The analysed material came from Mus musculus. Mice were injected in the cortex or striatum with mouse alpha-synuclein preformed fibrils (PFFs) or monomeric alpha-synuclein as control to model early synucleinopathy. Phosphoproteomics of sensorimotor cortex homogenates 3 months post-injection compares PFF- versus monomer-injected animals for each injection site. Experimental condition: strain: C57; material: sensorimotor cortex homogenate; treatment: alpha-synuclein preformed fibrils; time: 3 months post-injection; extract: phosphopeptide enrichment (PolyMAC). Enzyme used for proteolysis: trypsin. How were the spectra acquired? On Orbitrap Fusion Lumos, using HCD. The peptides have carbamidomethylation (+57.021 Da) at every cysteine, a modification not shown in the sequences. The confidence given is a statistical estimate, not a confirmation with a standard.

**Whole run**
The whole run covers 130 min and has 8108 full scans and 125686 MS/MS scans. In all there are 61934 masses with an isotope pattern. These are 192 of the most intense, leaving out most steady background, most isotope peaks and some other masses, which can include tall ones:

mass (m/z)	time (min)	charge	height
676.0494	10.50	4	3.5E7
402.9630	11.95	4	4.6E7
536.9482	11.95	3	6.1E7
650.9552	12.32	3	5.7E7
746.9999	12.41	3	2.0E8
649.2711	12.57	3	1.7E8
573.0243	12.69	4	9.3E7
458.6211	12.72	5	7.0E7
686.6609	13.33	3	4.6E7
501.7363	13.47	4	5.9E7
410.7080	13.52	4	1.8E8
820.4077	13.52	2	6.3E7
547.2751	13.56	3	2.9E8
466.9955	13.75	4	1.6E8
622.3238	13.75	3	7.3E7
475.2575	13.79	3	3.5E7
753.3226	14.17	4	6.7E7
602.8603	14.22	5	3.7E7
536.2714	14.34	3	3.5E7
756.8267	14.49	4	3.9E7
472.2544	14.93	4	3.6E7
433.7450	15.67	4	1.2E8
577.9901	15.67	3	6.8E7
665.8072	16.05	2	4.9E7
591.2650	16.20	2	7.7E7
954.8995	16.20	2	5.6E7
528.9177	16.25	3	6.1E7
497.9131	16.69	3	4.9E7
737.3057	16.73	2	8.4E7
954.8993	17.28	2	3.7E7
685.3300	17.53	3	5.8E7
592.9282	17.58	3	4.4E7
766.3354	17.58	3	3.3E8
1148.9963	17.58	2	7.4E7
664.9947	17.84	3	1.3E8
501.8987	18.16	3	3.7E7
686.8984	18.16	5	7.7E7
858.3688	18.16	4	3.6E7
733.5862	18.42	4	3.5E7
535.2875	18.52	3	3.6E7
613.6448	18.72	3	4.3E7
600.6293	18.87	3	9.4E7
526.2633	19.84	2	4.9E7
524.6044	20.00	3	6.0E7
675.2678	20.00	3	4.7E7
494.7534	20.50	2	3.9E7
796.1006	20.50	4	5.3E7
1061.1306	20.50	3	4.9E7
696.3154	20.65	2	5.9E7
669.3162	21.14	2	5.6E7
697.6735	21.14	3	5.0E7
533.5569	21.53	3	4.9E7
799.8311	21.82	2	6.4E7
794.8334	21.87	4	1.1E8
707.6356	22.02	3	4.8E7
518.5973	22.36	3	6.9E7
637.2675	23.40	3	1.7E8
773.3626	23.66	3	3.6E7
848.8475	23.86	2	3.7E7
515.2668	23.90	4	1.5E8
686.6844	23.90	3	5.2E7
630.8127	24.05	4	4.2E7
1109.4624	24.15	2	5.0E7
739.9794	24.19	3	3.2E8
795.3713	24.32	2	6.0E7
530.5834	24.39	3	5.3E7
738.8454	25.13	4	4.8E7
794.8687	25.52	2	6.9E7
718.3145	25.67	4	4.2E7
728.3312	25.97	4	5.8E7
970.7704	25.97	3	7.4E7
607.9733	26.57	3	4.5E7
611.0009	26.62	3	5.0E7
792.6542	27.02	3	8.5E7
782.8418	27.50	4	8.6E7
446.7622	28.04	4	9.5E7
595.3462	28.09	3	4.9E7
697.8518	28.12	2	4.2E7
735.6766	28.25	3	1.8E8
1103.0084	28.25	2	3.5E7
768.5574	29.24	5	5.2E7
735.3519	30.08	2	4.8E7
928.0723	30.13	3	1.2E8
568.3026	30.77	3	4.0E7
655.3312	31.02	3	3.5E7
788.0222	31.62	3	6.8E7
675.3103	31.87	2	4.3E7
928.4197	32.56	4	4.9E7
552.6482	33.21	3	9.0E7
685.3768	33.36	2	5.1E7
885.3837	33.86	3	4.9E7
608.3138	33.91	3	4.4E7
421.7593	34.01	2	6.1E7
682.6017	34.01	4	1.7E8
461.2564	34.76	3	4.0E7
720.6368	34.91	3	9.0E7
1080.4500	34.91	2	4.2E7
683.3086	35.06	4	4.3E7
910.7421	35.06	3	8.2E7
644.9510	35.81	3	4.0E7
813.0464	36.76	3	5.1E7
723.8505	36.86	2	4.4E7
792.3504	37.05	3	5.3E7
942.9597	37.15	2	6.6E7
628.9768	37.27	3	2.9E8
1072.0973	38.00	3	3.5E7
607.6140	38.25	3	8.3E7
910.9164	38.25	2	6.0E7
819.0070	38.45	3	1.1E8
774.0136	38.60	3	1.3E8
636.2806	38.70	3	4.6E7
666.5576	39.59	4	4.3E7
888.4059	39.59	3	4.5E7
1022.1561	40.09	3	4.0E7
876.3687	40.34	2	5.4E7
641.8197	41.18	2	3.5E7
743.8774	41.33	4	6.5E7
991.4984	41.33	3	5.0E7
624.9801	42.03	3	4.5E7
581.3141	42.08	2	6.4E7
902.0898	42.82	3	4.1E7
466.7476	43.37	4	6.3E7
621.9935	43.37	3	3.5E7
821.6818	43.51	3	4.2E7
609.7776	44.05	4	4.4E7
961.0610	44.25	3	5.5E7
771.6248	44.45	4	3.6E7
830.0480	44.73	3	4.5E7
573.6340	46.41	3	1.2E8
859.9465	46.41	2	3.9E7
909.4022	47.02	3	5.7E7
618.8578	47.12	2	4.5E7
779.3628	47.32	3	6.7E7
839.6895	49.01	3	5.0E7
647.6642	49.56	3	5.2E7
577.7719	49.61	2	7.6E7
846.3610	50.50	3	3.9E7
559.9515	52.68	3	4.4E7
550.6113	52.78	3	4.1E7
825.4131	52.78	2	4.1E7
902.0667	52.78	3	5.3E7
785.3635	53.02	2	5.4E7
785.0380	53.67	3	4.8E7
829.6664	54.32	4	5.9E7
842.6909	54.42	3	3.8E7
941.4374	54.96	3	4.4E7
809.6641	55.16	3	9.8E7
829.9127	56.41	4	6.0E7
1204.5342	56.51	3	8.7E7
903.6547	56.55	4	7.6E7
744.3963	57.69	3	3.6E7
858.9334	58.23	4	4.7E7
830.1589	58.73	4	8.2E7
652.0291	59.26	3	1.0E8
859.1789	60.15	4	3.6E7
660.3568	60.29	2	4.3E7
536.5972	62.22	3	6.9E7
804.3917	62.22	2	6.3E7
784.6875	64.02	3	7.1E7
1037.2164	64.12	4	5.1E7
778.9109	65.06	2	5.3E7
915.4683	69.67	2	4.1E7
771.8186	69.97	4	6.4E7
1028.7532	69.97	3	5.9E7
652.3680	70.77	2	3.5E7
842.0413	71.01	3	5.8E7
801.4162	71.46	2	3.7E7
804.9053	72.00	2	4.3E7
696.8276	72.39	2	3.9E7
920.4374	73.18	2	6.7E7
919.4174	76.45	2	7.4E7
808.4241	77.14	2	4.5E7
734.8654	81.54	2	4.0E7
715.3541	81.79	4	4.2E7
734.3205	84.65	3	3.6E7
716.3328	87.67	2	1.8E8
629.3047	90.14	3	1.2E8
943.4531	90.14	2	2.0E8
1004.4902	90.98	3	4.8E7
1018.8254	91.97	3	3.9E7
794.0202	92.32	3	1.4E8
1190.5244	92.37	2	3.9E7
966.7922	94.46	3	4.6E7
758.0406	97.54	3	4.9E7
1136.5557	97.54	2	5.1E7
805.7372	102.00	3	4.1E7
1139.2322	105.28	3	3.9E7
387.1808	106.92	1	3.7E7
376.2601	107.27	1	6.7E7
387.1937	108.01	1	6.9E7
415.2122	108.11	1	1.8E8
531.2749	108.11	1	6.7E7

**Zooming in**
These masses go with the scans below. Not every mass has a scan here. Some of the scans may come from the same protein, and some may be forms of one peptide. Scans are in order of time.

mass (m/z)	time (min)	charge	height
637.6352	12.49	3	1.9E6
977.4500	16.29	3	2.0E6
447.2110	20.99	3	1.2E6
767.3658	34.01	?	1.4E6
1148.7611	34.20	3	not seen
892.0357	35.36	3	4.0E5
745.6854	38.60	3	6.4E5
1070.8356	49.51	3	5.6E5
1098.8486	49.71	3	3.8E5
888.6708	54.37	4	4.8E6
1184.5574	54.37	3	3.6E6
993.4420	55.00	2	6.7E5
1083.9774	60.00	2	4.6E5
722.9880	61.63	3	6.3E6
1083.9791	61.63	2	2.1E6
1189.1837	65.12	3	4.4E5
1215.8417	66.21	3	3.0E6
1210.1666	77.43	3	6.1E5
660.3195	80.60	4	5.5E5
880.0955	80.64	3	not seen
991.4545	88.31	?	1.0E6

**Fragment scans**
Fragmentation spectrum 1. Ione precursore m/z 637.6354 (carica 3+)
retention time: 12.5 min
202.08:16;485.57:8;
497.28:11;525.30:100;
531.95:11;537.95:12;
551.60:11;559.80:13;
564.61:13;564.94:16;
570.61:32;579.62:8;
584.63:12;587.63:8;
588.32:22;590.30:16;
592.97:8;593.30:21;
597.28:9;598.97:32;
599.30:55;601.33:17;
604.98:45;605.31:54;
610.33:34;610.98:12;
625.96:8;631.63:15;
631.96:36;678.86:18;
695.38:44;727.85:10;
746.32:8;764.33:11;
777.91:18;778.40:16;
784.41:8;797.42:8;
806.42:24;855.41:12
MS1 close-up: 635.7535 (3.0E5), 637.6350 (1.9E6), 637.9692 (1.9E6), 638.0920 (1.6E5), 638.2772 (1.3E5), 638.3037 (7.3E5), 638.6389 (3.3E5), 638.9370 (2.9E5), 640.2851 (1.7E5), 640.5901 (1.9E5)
Peaks accounted for: b2 (202.08) | y4 (497.28) | y9(2+) (525.30) | y14(3+) (551.60) | y10-98(2+) (559.80) | y15(3+) (570.61) | parent-98(3+) (604.98) | parent-98(3+) iso1 (605.31) | y11-98(2+) (610.33) | parent-18(3+) (631.63) | parent-17(3+) (631.96) | y12-98(2+) (678.86) | y6 (695.38) | y12(2+) (727.85) | b8-98 (764.33) | y14-98(2+) (777.91) | y15-98(2+) (806.42) | y15(2+) (855.41)
Peptide call: SNGPTHTS(+79.97)PTRPTPQPR
Confidence in the match: strong

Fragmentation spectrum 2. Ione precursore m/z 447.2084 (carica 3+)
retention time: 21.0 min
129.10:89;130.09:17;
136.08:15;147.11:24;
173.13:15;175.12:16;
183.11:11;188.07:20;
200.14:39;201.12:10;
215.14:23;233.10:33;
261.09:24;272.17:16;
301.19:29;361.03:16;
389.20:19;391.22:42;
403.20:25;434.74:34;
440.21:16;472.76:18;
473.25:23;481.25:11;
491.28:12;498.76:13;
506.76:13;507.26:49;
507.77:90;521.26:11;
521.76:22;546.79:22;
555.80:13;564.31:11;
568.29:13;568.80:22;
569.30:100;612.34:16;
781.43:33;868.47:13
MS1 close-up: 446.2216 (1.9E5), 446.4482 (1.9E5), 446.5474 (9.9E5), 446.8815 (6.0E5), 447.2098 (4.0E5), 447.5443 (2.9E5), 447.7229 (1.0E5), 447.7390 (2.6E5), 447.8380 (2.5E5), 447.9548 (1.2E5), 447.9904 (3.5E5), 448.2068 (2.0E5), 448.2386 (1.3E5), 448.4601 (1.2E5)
Peaks accounted for: y1-18 (129.10) | y1-17 (130.09) | y1 (147.11) | a2 (233.10) | b2 (261.09) | y3 (301.19) | y8-98(2+) (391.22) | y9-98(2+) (434.74) | y8(2+) (440.21) | y10-98(2+) (491.28) | y11-98(2+) (555.80) | y8-98 (781.43) | y9-98 (868.47)
Peptide call: MELSPSRAS(+79.97)PGK
Confidence in the match: moderate
Not ruled out: MELSPS(+79.97)RASPGK (very weak)

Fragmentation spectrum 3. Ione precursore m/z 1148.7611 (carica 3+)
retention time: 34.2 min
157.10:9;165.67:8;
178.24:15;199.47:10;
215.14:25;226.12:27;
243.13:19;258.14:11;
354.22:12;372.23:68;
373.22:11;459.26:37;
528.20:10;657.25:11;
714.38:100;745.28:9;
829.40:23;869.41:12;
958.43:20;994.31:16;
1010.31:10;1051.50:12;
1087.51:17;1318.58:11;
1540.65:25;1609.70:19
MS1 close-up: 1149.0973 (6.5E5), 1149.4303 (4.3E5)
Peaks accounted for: int VG (157.10) | a2 (215.14) | int QP (226.12) | b2 (243.13) | y2-17 (258.14) | y3-18 (354.22) | y3 (372.23) | y4 (459.26) | y7 (714.38) | y8 (829.40) | b9-98 (869.41) | y10 (1087.51)
Peptide call: ELVGDTGS(+79.97)QEGDNEQPS(+79.97)GS(+79.97)ETEEDPSASPQK
Confidence in the match: very weak
Not ruled out: ELVGDT(+79.97)GSQEGDNEQPS(+79.97)GS(+79.97)ETEEDPSASPQK (very weak); ELVGDT(+79.97)GS(+79.97)QEGDNEQPSGS(+79.97)ETEEDPSASPQK (very weak); ELVGDTGSQEGDNEQPS(+79.97)GS(+79.97)ET(+79.97)EEDPSASPQK (very weak)

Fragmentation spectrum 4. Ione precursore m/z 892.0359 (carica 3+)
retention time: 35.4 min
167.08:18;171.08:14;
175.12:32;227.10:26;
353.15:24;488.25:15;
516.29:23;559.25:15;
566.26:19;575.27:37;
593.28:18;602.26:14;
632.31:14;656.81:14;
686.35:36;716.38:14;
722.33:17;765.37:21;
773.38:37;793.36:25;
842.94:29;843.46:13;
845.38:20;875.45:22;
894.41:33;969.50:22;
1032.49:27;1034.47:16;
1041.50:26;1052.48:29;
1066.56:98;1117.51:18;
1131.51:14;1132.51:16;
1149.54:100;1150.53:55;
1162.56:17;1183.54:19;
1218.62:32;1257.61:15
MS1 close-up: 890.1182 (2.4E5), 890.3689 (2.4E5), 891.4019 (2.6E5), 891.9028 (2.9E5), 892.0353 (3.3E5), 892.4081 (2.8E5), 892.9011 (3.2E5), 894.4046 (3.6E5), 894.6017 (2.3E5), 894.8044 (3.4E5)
Peaks accounted for: b2-98 (171.08) | y1 (175.12) | y6-17(2+) (353.15) | y11-18(2+) (566.26) | y11(2+) (575.27) | y5 (593.28) | y12-17(2+) (602.26) | y6 (722.33) | y7 (793.36) | y8 (894.41) | y10-18 (1034.47) | y20-98(2+) (1041.50) | y10 (1052.48) | y11-18 (1131.51) | y11-17 (1132.51) | y11 (1149.54)
Peptide call: TS(+79.97)PEPQRENAS(+79.97)PAPGTTAEEAMSR
Confidence in the match: moderate
Not ruled out: T(+79.97)SPEPQRENAS(+79.97)PAPGTTAEEAMSR (very weak)

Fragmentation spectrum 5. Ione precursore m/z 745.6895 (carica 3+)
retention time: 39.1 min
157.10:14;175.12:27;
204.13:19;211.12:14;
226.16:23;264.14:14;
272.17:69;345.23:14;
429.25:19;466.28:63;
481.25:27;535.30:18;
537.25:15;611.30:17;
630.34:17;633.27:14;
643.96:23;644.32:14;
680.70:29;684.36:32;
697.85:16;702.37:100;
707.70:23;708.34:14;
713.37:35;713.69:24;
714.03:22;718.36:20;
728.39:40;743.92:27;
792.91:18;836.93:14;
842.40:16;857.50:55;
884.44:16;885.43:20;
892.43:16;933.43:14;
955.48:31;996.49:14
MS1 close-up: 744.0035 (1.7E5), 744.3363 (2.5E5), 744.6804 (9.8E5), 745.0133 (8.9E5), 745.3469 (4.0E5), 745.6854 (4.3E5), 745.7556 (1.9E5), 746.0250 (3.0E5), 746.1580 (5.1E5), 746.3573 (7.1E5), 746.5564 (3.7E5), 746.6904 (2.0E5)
Peaks accounted for: y1 (175.12) | b2 (226.16) | y2 (272.17) | y4 (466.28) | y5-98 (535.30)
Peptide call: KPLSVS(+79.97)PSTDGLRSPS(+79.97)PPPR
Confidence in the match: very weak
Not ruled out: KPLSVSPSTDGLRS(+79.97)PS(+79.97)PPPR (very weak); KPLS(+79.97)VSPSTDGLRSPS(+79.97)PPPR (very weak); KPLSVSPS(+79.97)TDGLRSPS(+79.97)PPPR (very weak)

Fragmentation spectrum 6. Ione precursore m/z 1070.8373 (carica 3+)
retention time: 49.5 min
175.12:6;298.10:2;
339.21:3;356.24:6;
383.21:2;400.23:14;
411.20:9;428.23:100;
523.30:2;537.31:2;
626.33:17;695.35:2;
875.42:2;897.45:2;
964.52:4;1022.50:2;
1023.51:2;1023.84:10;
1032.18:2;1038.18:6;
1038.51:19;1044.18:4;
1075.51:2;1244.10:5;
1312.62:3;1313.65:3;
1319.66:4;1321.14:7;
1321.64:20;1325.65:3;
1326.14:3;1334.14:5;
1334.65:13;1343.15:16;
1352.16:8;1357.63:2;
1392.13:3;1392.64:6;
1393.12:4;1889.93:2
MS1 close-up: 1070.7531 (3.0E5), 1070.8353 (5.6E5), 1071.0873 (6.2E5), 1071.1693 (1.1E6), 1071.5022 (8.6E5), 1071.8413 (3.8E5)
Peaks accounted for: y1 (175.12) | y3-17 (383.21) | y3 (400.23) | b4-17 (411.20) | b4 (428.23) | int PPQTL (537.31) | y5 (626.33) | y6-98 (695.35) | b9 (964.52) | parent-98(3+) (1038.18) | b23-98(2+) (1244.10) | b12 (1319.66) | y24-98(2+) (1343.15) | y24(2+) (1392.13) | y24(2+) iso1 (1392.64)
Peptide call: RVGDPPQTLPEEPMEVQGAERTS(+79.97)PEPQR
Confidence in the match: strong

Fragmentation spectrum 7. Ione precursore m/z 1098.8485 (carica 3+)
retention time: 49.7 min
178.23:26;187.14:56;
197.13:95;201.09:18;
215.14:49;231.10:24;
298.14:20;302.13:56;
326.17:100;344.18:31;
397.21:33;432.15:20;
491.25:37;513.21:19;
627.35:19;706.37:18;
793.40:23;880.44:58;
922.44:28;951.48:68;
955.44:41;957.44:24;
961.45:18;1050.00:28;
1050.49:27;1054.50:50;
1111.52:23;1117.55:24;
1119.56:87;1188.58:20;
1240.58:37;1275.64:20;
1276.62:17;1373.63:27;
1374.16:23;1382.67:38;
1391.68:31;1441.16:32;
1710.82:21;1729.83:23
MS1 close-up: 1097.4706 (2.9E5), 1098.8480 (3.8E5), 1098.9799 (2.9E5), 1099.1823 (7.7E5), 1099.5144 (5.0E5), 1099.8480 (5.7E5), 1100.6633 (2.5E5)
Peaks accounted for: a2 (187.14) | b2-18 (197.13) | int EA (201.09) | b2 (215.14) | int TE (231.10) | int EAP (298.14) | int TEA (302.13) | b3-18 (326.17) | b3 (344.18) | y7(2+) (397.21) | int PSCS (432.15) | y4 (491.25) | y6 (706.37) | y7 (793.40) | y8 (880.44) | y9 (951.48) | y11 (1119.56) | y12-98 (1188.58) | y13-98 (1275.64) | y28-98(2+) (1391.68)
Peptide call: LTEAPSCSVSISHVGPIADSS(+79.97)PAASSSKSQEK
Confidence in the match: moderate

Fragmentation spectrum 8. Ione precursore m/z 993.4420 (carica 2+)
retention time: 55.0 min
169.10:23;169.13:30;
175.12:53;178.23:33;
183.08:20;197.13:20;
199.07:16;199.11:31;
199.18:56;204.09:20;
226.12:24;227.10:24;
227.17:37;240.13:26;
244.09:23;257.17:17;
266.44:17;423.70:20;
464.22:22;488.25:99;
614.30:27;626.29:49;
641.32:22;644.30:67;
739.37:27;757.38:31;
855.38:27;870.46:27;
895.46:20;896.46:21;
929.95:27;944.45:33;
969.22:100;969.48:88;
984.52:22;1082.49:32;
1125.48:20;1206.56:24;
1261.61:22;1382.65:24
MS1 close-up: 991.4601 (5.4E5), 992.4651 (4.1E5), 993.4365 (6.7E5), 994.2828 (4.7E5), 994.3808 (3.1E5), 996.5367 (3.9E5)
Peaks accounted for: y1 (175.12) | a2 (199.18) | b2 (227.17) | y4 (488.25) | y6-98 (644.30) | y7-98 (757.38) | y7 (855.38) | y8-98 (870.46) | parent-98(2+) (944.45) | y9-98 (984.52) | y9 (1082.49)
Peptide call: LLSSSDDDANILSS(+79.97)PTDR
Confidence in the match: strong

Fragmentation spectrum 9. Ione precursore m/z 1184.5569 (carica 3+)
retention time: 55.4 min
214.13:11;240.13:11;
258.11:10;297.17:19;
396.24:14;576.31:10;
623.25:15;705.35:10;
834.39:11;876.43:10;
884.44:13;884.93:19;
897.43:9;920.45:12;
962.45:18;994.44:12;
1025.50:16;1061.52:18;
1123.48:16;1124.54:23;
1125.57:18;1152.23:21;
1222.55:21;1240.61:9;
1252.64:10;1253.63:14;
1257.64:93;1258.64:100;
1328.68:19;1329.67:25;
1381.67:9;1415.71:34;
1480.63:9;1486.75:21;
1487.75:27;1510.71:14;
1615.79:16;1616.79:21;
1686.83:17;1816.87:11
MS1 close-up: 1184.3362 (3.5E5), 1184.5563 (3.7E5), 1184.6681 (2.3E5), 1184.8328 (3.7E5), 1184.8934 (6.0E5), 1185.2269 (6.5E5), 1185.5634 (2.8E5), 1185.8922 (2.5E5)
Peaks accounted for: b2 (214.13) | int QE (258.11) | b3-98 (297.17) | b4-98 (396.24) | y5 (576.31) | b5 (623.25) | y6 (705.35) | y7 (834.39) | y8 (962.45) | b9 (994.44) | b10-98 (1025.50) | y9 (1061.52) | b10 (1123.48) | b11 (1222.55) | y11-17 (1240.61) | y11 (1257.64) | y11 iso1 (1258.64) | y12 (1328.68) | y12 iso1 (1329.67) | b13-98 (1381.67) | y13 (1415.71) | y14 (1486.75) | y14 iso1 (1487.75) | b14-98 (1510.71) | y15 (1615.79) | y15 iso1 (1616.79) | y16 (1686.83)
Peptide call: RGT(+79.97)VEGSVQEVQEEKEAEASAPVVQEESSINR
Confidence in the match: strong

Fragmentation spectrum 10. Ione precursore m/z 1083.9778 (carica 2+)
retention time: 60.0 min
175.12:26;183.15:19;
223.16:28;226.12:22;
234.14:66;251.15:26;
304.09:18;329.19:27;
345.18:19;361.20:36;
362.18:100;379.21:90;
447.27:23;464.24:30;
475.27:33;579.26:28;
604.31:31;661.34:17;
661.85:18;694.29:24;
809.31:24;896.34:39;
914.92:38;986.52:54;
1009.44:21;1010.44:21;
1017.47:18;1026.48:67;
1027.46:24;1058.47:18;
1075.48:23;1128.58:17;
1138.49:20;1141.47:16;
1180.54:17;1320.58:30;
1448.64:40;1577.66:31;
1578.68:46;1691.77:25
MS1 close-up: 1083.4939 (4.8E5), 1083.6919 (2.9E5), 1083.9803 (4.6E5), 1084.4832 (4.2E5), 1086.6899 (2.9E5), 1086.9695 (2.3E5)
Peaks accounted for: int LH-28 (223.16) | y2 (234.14) | int LH (251.15) | y3-18 (345.18) | b3-18 (361.20) | b3-17 (362.18) | b3 (379.21) | y4 (464.24) | b4-17 (475.27) | y5 (579.26) | b5-17 (604.31) | b6-17 (661.34) | y6 (694.29) | y7 (809.31) | y8 (896.34) | y9 (1009.44) | y9 iso1 (1010.44) | parent-17(2+) (1075.48) | y10 (1138.49) | b10-17 (1141.47) | y12-98 (1320.58) | y14-98 (1448.64) | y15-98 (1577.66) | y15-98 iso1 (1578.68)
Peptide call: QLHIEGAS(+79.97)LELSDDDTESK
Confidence in the match: very strong

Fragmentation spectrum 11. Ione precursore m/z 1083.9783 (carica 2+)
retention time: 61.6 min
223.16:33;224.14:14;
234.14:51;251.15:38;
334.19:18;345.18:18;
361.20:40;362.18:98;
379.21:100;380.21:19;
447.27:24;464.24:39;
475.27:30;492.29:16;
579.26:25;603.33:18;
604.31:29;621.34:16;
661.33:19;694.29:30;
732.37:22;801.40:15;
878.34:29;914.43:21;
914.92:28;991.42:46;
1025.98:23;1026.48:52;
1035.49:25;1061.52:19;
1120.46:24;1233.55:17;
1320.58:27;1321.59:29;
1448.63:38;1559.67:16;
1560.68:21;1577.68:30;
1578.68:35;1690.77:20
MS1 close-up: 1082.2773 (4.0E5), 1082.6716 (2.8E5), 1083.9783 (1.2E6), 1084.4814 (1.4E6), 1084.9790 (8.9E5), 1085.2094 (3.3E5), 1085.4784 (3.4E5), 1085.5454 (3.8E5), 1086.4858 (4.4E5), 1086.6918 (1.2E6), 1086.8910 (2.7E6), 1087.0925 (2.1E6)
The same precursor as scan 10, but 2 min later. A modification may sit on another residue here, which would move the fragments between the two sites. Recurring here: that scan's b3, y2, y4, y5 and y6.
Peaks accounted for: int LH-28 (223.16) | b2-18 (224.14) | y2 (234.14) | int LH (251.15) | y3-18 (345.18) | b3-18 (361.20) | b3-17 (362.18) | b3 (379.21) | y4 (464.24) | b4-17 (475.27) | b4 (492.29) | y5 (579.26) | b5-18 (603.33) | b5-17 (604.31) | b5 (621.34) | b6-17 (661.33) | y6 (694.29) | b7-17 (732.37) | y8-98 (878.34) | y9-98 (991.42) | b10-17 (1061.52) | y10-98 (1120.46) | y11-98 (1233.55) | y12-98 (1320.58) | y12-98 iso1 (1321.59) | y14-98 (1448.63) | y15-98 (1577.68) | y15-98 iso1 (1578.68) | y16-98 (1690.77)
Peptide call: QLHIEGASLELS(+79.97)DDDTESK
Confidence in the match: very strong

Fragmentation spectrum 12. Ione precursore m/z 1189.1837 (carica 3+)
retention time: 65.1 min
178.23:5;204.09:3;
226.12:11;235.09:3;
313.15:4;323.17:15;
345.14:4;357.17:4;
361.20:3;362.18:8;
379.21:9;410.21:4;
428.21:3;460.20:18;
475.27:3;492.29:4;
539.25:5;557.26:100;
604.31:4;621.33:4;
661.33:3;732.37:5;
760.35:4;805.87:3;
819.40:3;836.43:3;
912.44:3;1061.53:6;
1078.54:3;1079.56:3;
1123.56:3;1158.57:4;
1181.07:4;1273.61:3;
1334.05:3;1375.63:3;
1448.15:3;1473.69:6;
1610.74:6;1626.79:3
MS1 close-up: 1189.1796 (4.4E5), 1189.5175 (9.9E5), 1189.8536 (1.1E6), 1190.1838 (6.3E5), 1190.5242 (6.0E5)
Peaks accounted for: int QP (226.12) | y2 (235.09) | int PQS (313.15) | int QPP (323.17) | y3-18 (345.14) | b3-18 (361.20) | b3-17 (362.18) | b3 (379.21) | b8-17(2+) (410.21) | y4 (460.20) | b4 (492.29) | y5-18 (539.25) | y5 (557.26) | b5-17 (604.31) | b5 (621.33) | b6-17 (661.33) | b7-17 (732.37) | b8-17 (819.40) | b8 (836.43) | b10-17 (1061.53)
Peptide call: QLHIEGASLELSDDDTESKTS(+79.97)DVNDTQPPQSE
Confidence in the match: very weak
Not ruled out: QLHIEGASLELSDDDTES(+79.97)KTSDVNDTQPPQSE (very weak); QLHIEGASLELS(+79.97)DDDTESKTSDVNDTQPPQSE (very weak); QLHIEGASLELSDDDTESKTSDVNDT(+79.97)QPPQSE (very weak)

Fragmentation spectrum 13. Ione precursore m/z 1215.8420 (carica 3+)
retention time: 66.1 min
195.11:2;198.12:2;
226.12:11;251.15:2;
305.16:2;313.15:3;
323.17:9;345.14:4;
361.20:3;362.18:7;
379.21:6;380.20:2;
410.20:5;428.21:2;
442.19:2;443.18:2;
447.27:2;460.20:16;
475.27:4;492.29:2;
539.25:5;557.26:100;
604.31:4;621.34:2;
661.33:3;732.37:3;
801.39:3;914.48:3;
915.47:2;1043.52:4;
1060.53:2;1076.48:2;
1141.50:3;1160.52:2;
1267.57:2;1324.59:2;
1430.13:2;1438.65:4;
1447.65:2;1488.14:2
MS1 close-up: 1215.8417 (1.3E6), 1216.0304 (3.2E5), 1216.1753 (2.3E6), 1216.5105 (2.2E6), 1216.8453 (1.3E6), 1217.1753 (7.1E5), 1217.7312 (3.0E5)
Peaks accounted for: int PP (195.11) | int QP-28 (198.12) | int QP (226.12) | int LH (251.15) | int PQS (313.15) | int QPP (323.17) | y3-18 (345.14) | b3-18 (361.20) | b3-17 (362.18) | b3 (379.21) | int PPQS (410.20) | y4-18 (442.19) | y4-17 (443.18) | y4 (460.20) | b4-17 (475.27) | b4 (492.29) | y5-18 (539.25) | y5 (557.26) | b5-17 (604.31) | b5 (621.34) | b6-17 (661.33) | b7-17 (732.37) | b10-17 (1141.50)
Peptide call: QLHIEGAS(+79.97)LELSDDDTESKTS(+79.97)DVNDTQPPQSE
Confidence in the match: very weak
Not ruled out: QLHIEGAS(+79.97)LELSDDDTES(+79.97)KTSDVNDTQPPQSE (very weak); QLHIEGAS(+79.97)LELS(+79.97)DDDTESKTSDVNDTQPPQSE (very weak); QLHIEGAS(+79.97)LELSDDDTESKT(+79.97)SDVNDTQPPQSE (very weak)

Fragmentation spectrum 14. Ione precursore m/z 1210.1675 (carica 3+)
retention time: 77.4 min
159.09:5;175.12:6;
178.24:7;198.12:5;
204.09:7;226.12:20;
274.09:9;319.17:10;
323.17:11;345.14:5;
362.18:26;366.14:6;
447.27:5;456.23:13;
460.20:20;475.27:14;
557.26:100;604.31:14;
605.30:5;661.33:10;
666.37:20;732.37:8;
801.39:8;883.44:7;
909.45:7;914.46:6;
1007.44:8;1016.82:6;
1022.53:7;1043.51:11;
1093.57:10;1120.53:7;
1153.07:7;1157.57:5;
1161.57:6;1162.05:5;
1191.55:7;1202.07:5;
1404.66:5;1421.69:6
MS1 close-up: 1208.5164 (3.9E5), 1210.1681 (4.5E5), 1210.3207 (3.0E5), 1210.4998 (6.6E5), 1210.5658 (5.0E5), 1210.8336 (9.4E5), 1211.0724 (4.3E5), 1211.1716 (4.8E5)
Peaks accounted for: int QP-28 (198.12) | int QP (226.12) | int QPP (323.17) | y3-18 (345.14) | b3 (362.18) | a4 (447.27) | y4 (460.20) | b4 (475.27) | y5 (557.26) | b5 (604.31) | b6 (661.33) | b7 (732.37) | b8-98 (801.39) | b10-98 (1043.51)
Peptide call: (-17.03)-QLHIEGAS(+79.97)LELSDDDTESKTS(+79.97)DVNDTQPPQSE
Confidence in the match: very weak
Not ruled out: (-17.03)-QLHIEGAS(+79.97)LELSDDDTES(+79.97)KTSDVNDTQPPQSE (very weak); (-17.03)-QLHIEGAS(+79.97)LELS(+79.97)DDDTESKTSDVNDTQPPQSE (very weak); (-17.03)-QLHIEGAS(+79.97)LELSDDDTESKT(+79.97)SDVNDTQPPQSE (very weak)

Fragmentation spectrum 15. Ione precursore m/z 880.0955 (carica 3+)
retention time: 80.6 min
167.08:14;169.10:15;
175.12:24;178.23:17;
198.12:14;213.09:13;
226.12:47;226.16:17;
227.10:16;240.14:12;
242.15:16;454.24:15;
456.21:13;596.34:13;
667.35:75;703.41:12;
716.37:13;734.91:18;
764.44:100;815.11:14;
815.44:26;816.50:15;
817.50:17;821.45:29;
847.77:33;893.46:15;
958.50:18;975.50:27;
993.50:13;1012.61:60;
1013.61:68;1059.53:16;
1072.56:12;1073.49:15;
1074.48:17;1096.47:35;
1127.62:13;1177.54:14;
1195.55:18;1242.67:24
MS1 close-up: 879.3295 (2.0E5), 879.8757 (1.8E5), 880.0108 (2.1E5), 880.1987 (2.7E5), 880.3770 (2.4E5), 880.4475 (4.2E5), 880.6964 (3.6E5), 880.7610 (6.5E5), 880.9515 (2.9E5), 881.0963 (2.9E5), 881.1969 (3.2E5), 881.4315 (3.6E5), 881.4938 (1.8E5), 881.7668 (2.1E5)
Peaks accounted for: b2 (169.10) | y1 (175.12) | a3 (242.15) | int PKDD (456.21) | b7-98 (667.35) | y6 (703.41) | y7 (816.50) | y9 (1012.61) | y9 iso1 (1013.61) | b10-98 (1073.49) | y11 (1242.67)
Peptide call: APTTRGT(+79.97)PQT(+79.97)PKDDPVLTLLSNR
Confidence in the match: moderate
Not ruled out: APT(+79.97)TRGTPQT(+79.97)PKDDPVLTLLSNR (very weak); APTT(+79.97)RGTPQT(+79.97)PKDDPVLTLLSNR (very weak)

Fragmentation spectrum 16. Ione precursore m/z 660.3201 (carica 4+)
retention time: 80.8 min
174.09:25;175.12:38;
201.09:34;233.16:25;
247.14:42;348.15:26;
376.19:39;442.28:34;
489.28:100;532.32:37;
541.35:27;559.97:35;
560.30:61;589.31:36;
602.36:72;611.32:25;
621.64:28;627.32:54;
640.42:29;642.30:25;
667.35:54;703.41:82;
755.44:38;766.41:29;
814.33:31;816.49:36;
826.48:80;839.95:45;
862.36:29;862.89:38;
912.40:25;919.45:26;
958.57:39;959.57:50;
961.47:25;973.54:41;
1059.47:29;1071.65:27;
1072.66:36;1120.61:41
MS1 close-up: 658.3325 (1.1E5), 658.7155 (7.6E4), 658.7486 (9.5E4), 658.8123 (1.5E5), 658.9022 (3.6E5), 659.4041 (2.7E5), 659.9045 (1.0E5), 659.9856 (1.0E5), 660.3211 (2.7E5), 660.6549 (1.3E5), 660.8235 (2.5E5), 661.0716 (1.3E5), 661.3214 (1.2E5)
Peaks accounted for: y1 (175.12) | y3 (376.19) | y4 (489.28) | y5 (602.36) | b7-98 (667.35) | y6 (703.41) | y7 (816.49) | b15(2+) (862.36) | b17-98(2+) (919.45)
Peptide call: APTTRGT(+79.97)PQT(+79.97)PKDDPVLTLLSNR
Confidence in the match: moderate
Not ruled out: APT(+79.97)TRGTPQT(+79.97)PKDDPVLTLLSNR (very weak); APTT(+79.97)RGTPQT(+79.97)PKDDPVLTLLSNR (very weak)

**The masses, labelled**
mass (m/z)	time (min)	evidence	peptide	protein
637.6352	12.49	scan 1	SNGPTHTS(+79.97)PTRPTPQPR	Palmd
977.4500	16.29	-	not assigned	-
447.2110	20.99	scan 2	MELSPSRAS(+79.97)PGK (site uncertain)	Palmd
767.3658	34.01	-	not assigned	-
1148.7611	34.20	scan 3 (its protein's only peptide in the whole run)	ELVGDTGS(+79.97)QEGDNEQPS(+79.97)GS(+79.97)ETEEDPSASPQK (only a guess)	Smim13, if the peptide is right (rests on one peptide)
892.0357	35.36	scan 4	TS(+79.97)PEPQRENAS(+79.97)PAPGTTAEEAMSR (site uncertain)	Bag6
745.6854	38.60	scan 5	KPLSVS(+79.97)PSTDGLRSPS(+79.97)PPPR (only a guess)	Sorbs2 (or a close relative), if the peptide is right
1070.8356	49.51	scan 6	RVGDPPQTLPEEPMEVQGAERTS(+79.97)PEPQR	Bag6
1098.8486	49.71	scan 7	LTEAPSCSVSISHVGPIADSS(+79.97)PAASSSKSQEK (uncertain)	Phf24, if the peptide is right
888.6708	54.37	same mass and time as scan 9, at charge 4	RGT(+79.97)VEGSVQEVQEEKEAEASAPVVQEESSINR	Phf24
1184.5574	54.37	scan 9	RGT(+79.97)VEGSVQEVQEEKEAEASAPVVQEESSINR	Phf24
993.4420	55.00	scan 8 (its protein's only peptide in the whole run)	LLSSSDDDANILSS(+79.97)PTDR	Med24 (rests on one peptide)
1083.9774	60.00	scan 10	QLHIEGAS(+79.97)LELSDDDTESK	Myh10
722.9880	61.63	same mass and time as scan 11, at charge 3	QLHIEGASLELS(+79.97)DDDTESK	Myh10
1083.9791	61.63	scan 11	QLHIEGASLELS(+79.97)DDDTESK	Myh10
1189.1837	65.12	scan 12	QLHIEGASLELSDDDTESKTS(+79.97)DVNDTQPPQSE (only a guess)	Myh10, if the peptide is right
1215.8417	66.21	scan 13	QLHIEGAS(+79.97)LELSDDDTESKTS(+79.97)DVNDTQPPQSE (only a guess)	Myh10, if the peptide is right
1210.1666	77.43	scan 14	(-17.03)-QLHIEGAS(+79.97)LELSDDDTESKTS(+79.97)DVNDTQPPQSE (only a guess)	Myh10, if the peptide is right
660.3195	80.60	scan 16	APTTRGT(+79.97)PQT(+79.97)PKDDPVLTLLSNR (site uncertain)	Cnnm1
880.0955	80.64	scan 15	APTTRGT(+79.97)PQT(+79.97)PKDDPVLTLLSNR (site uncertain)	Cnnm1
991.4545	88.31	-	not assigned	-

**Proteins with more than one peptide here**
- Scans 1 and 2: 2 peptides of Palmdelphin (Palmd, Q9JHU2). These scans cover residues 314-330 and 367-378 of its 551 residues.
- Scans 4 and 6: 2 peptides of Large proline-rich protein BAG6 (Bag6, Q9Z1R2). These scans cover residues 964-1008 of its 1154 residues.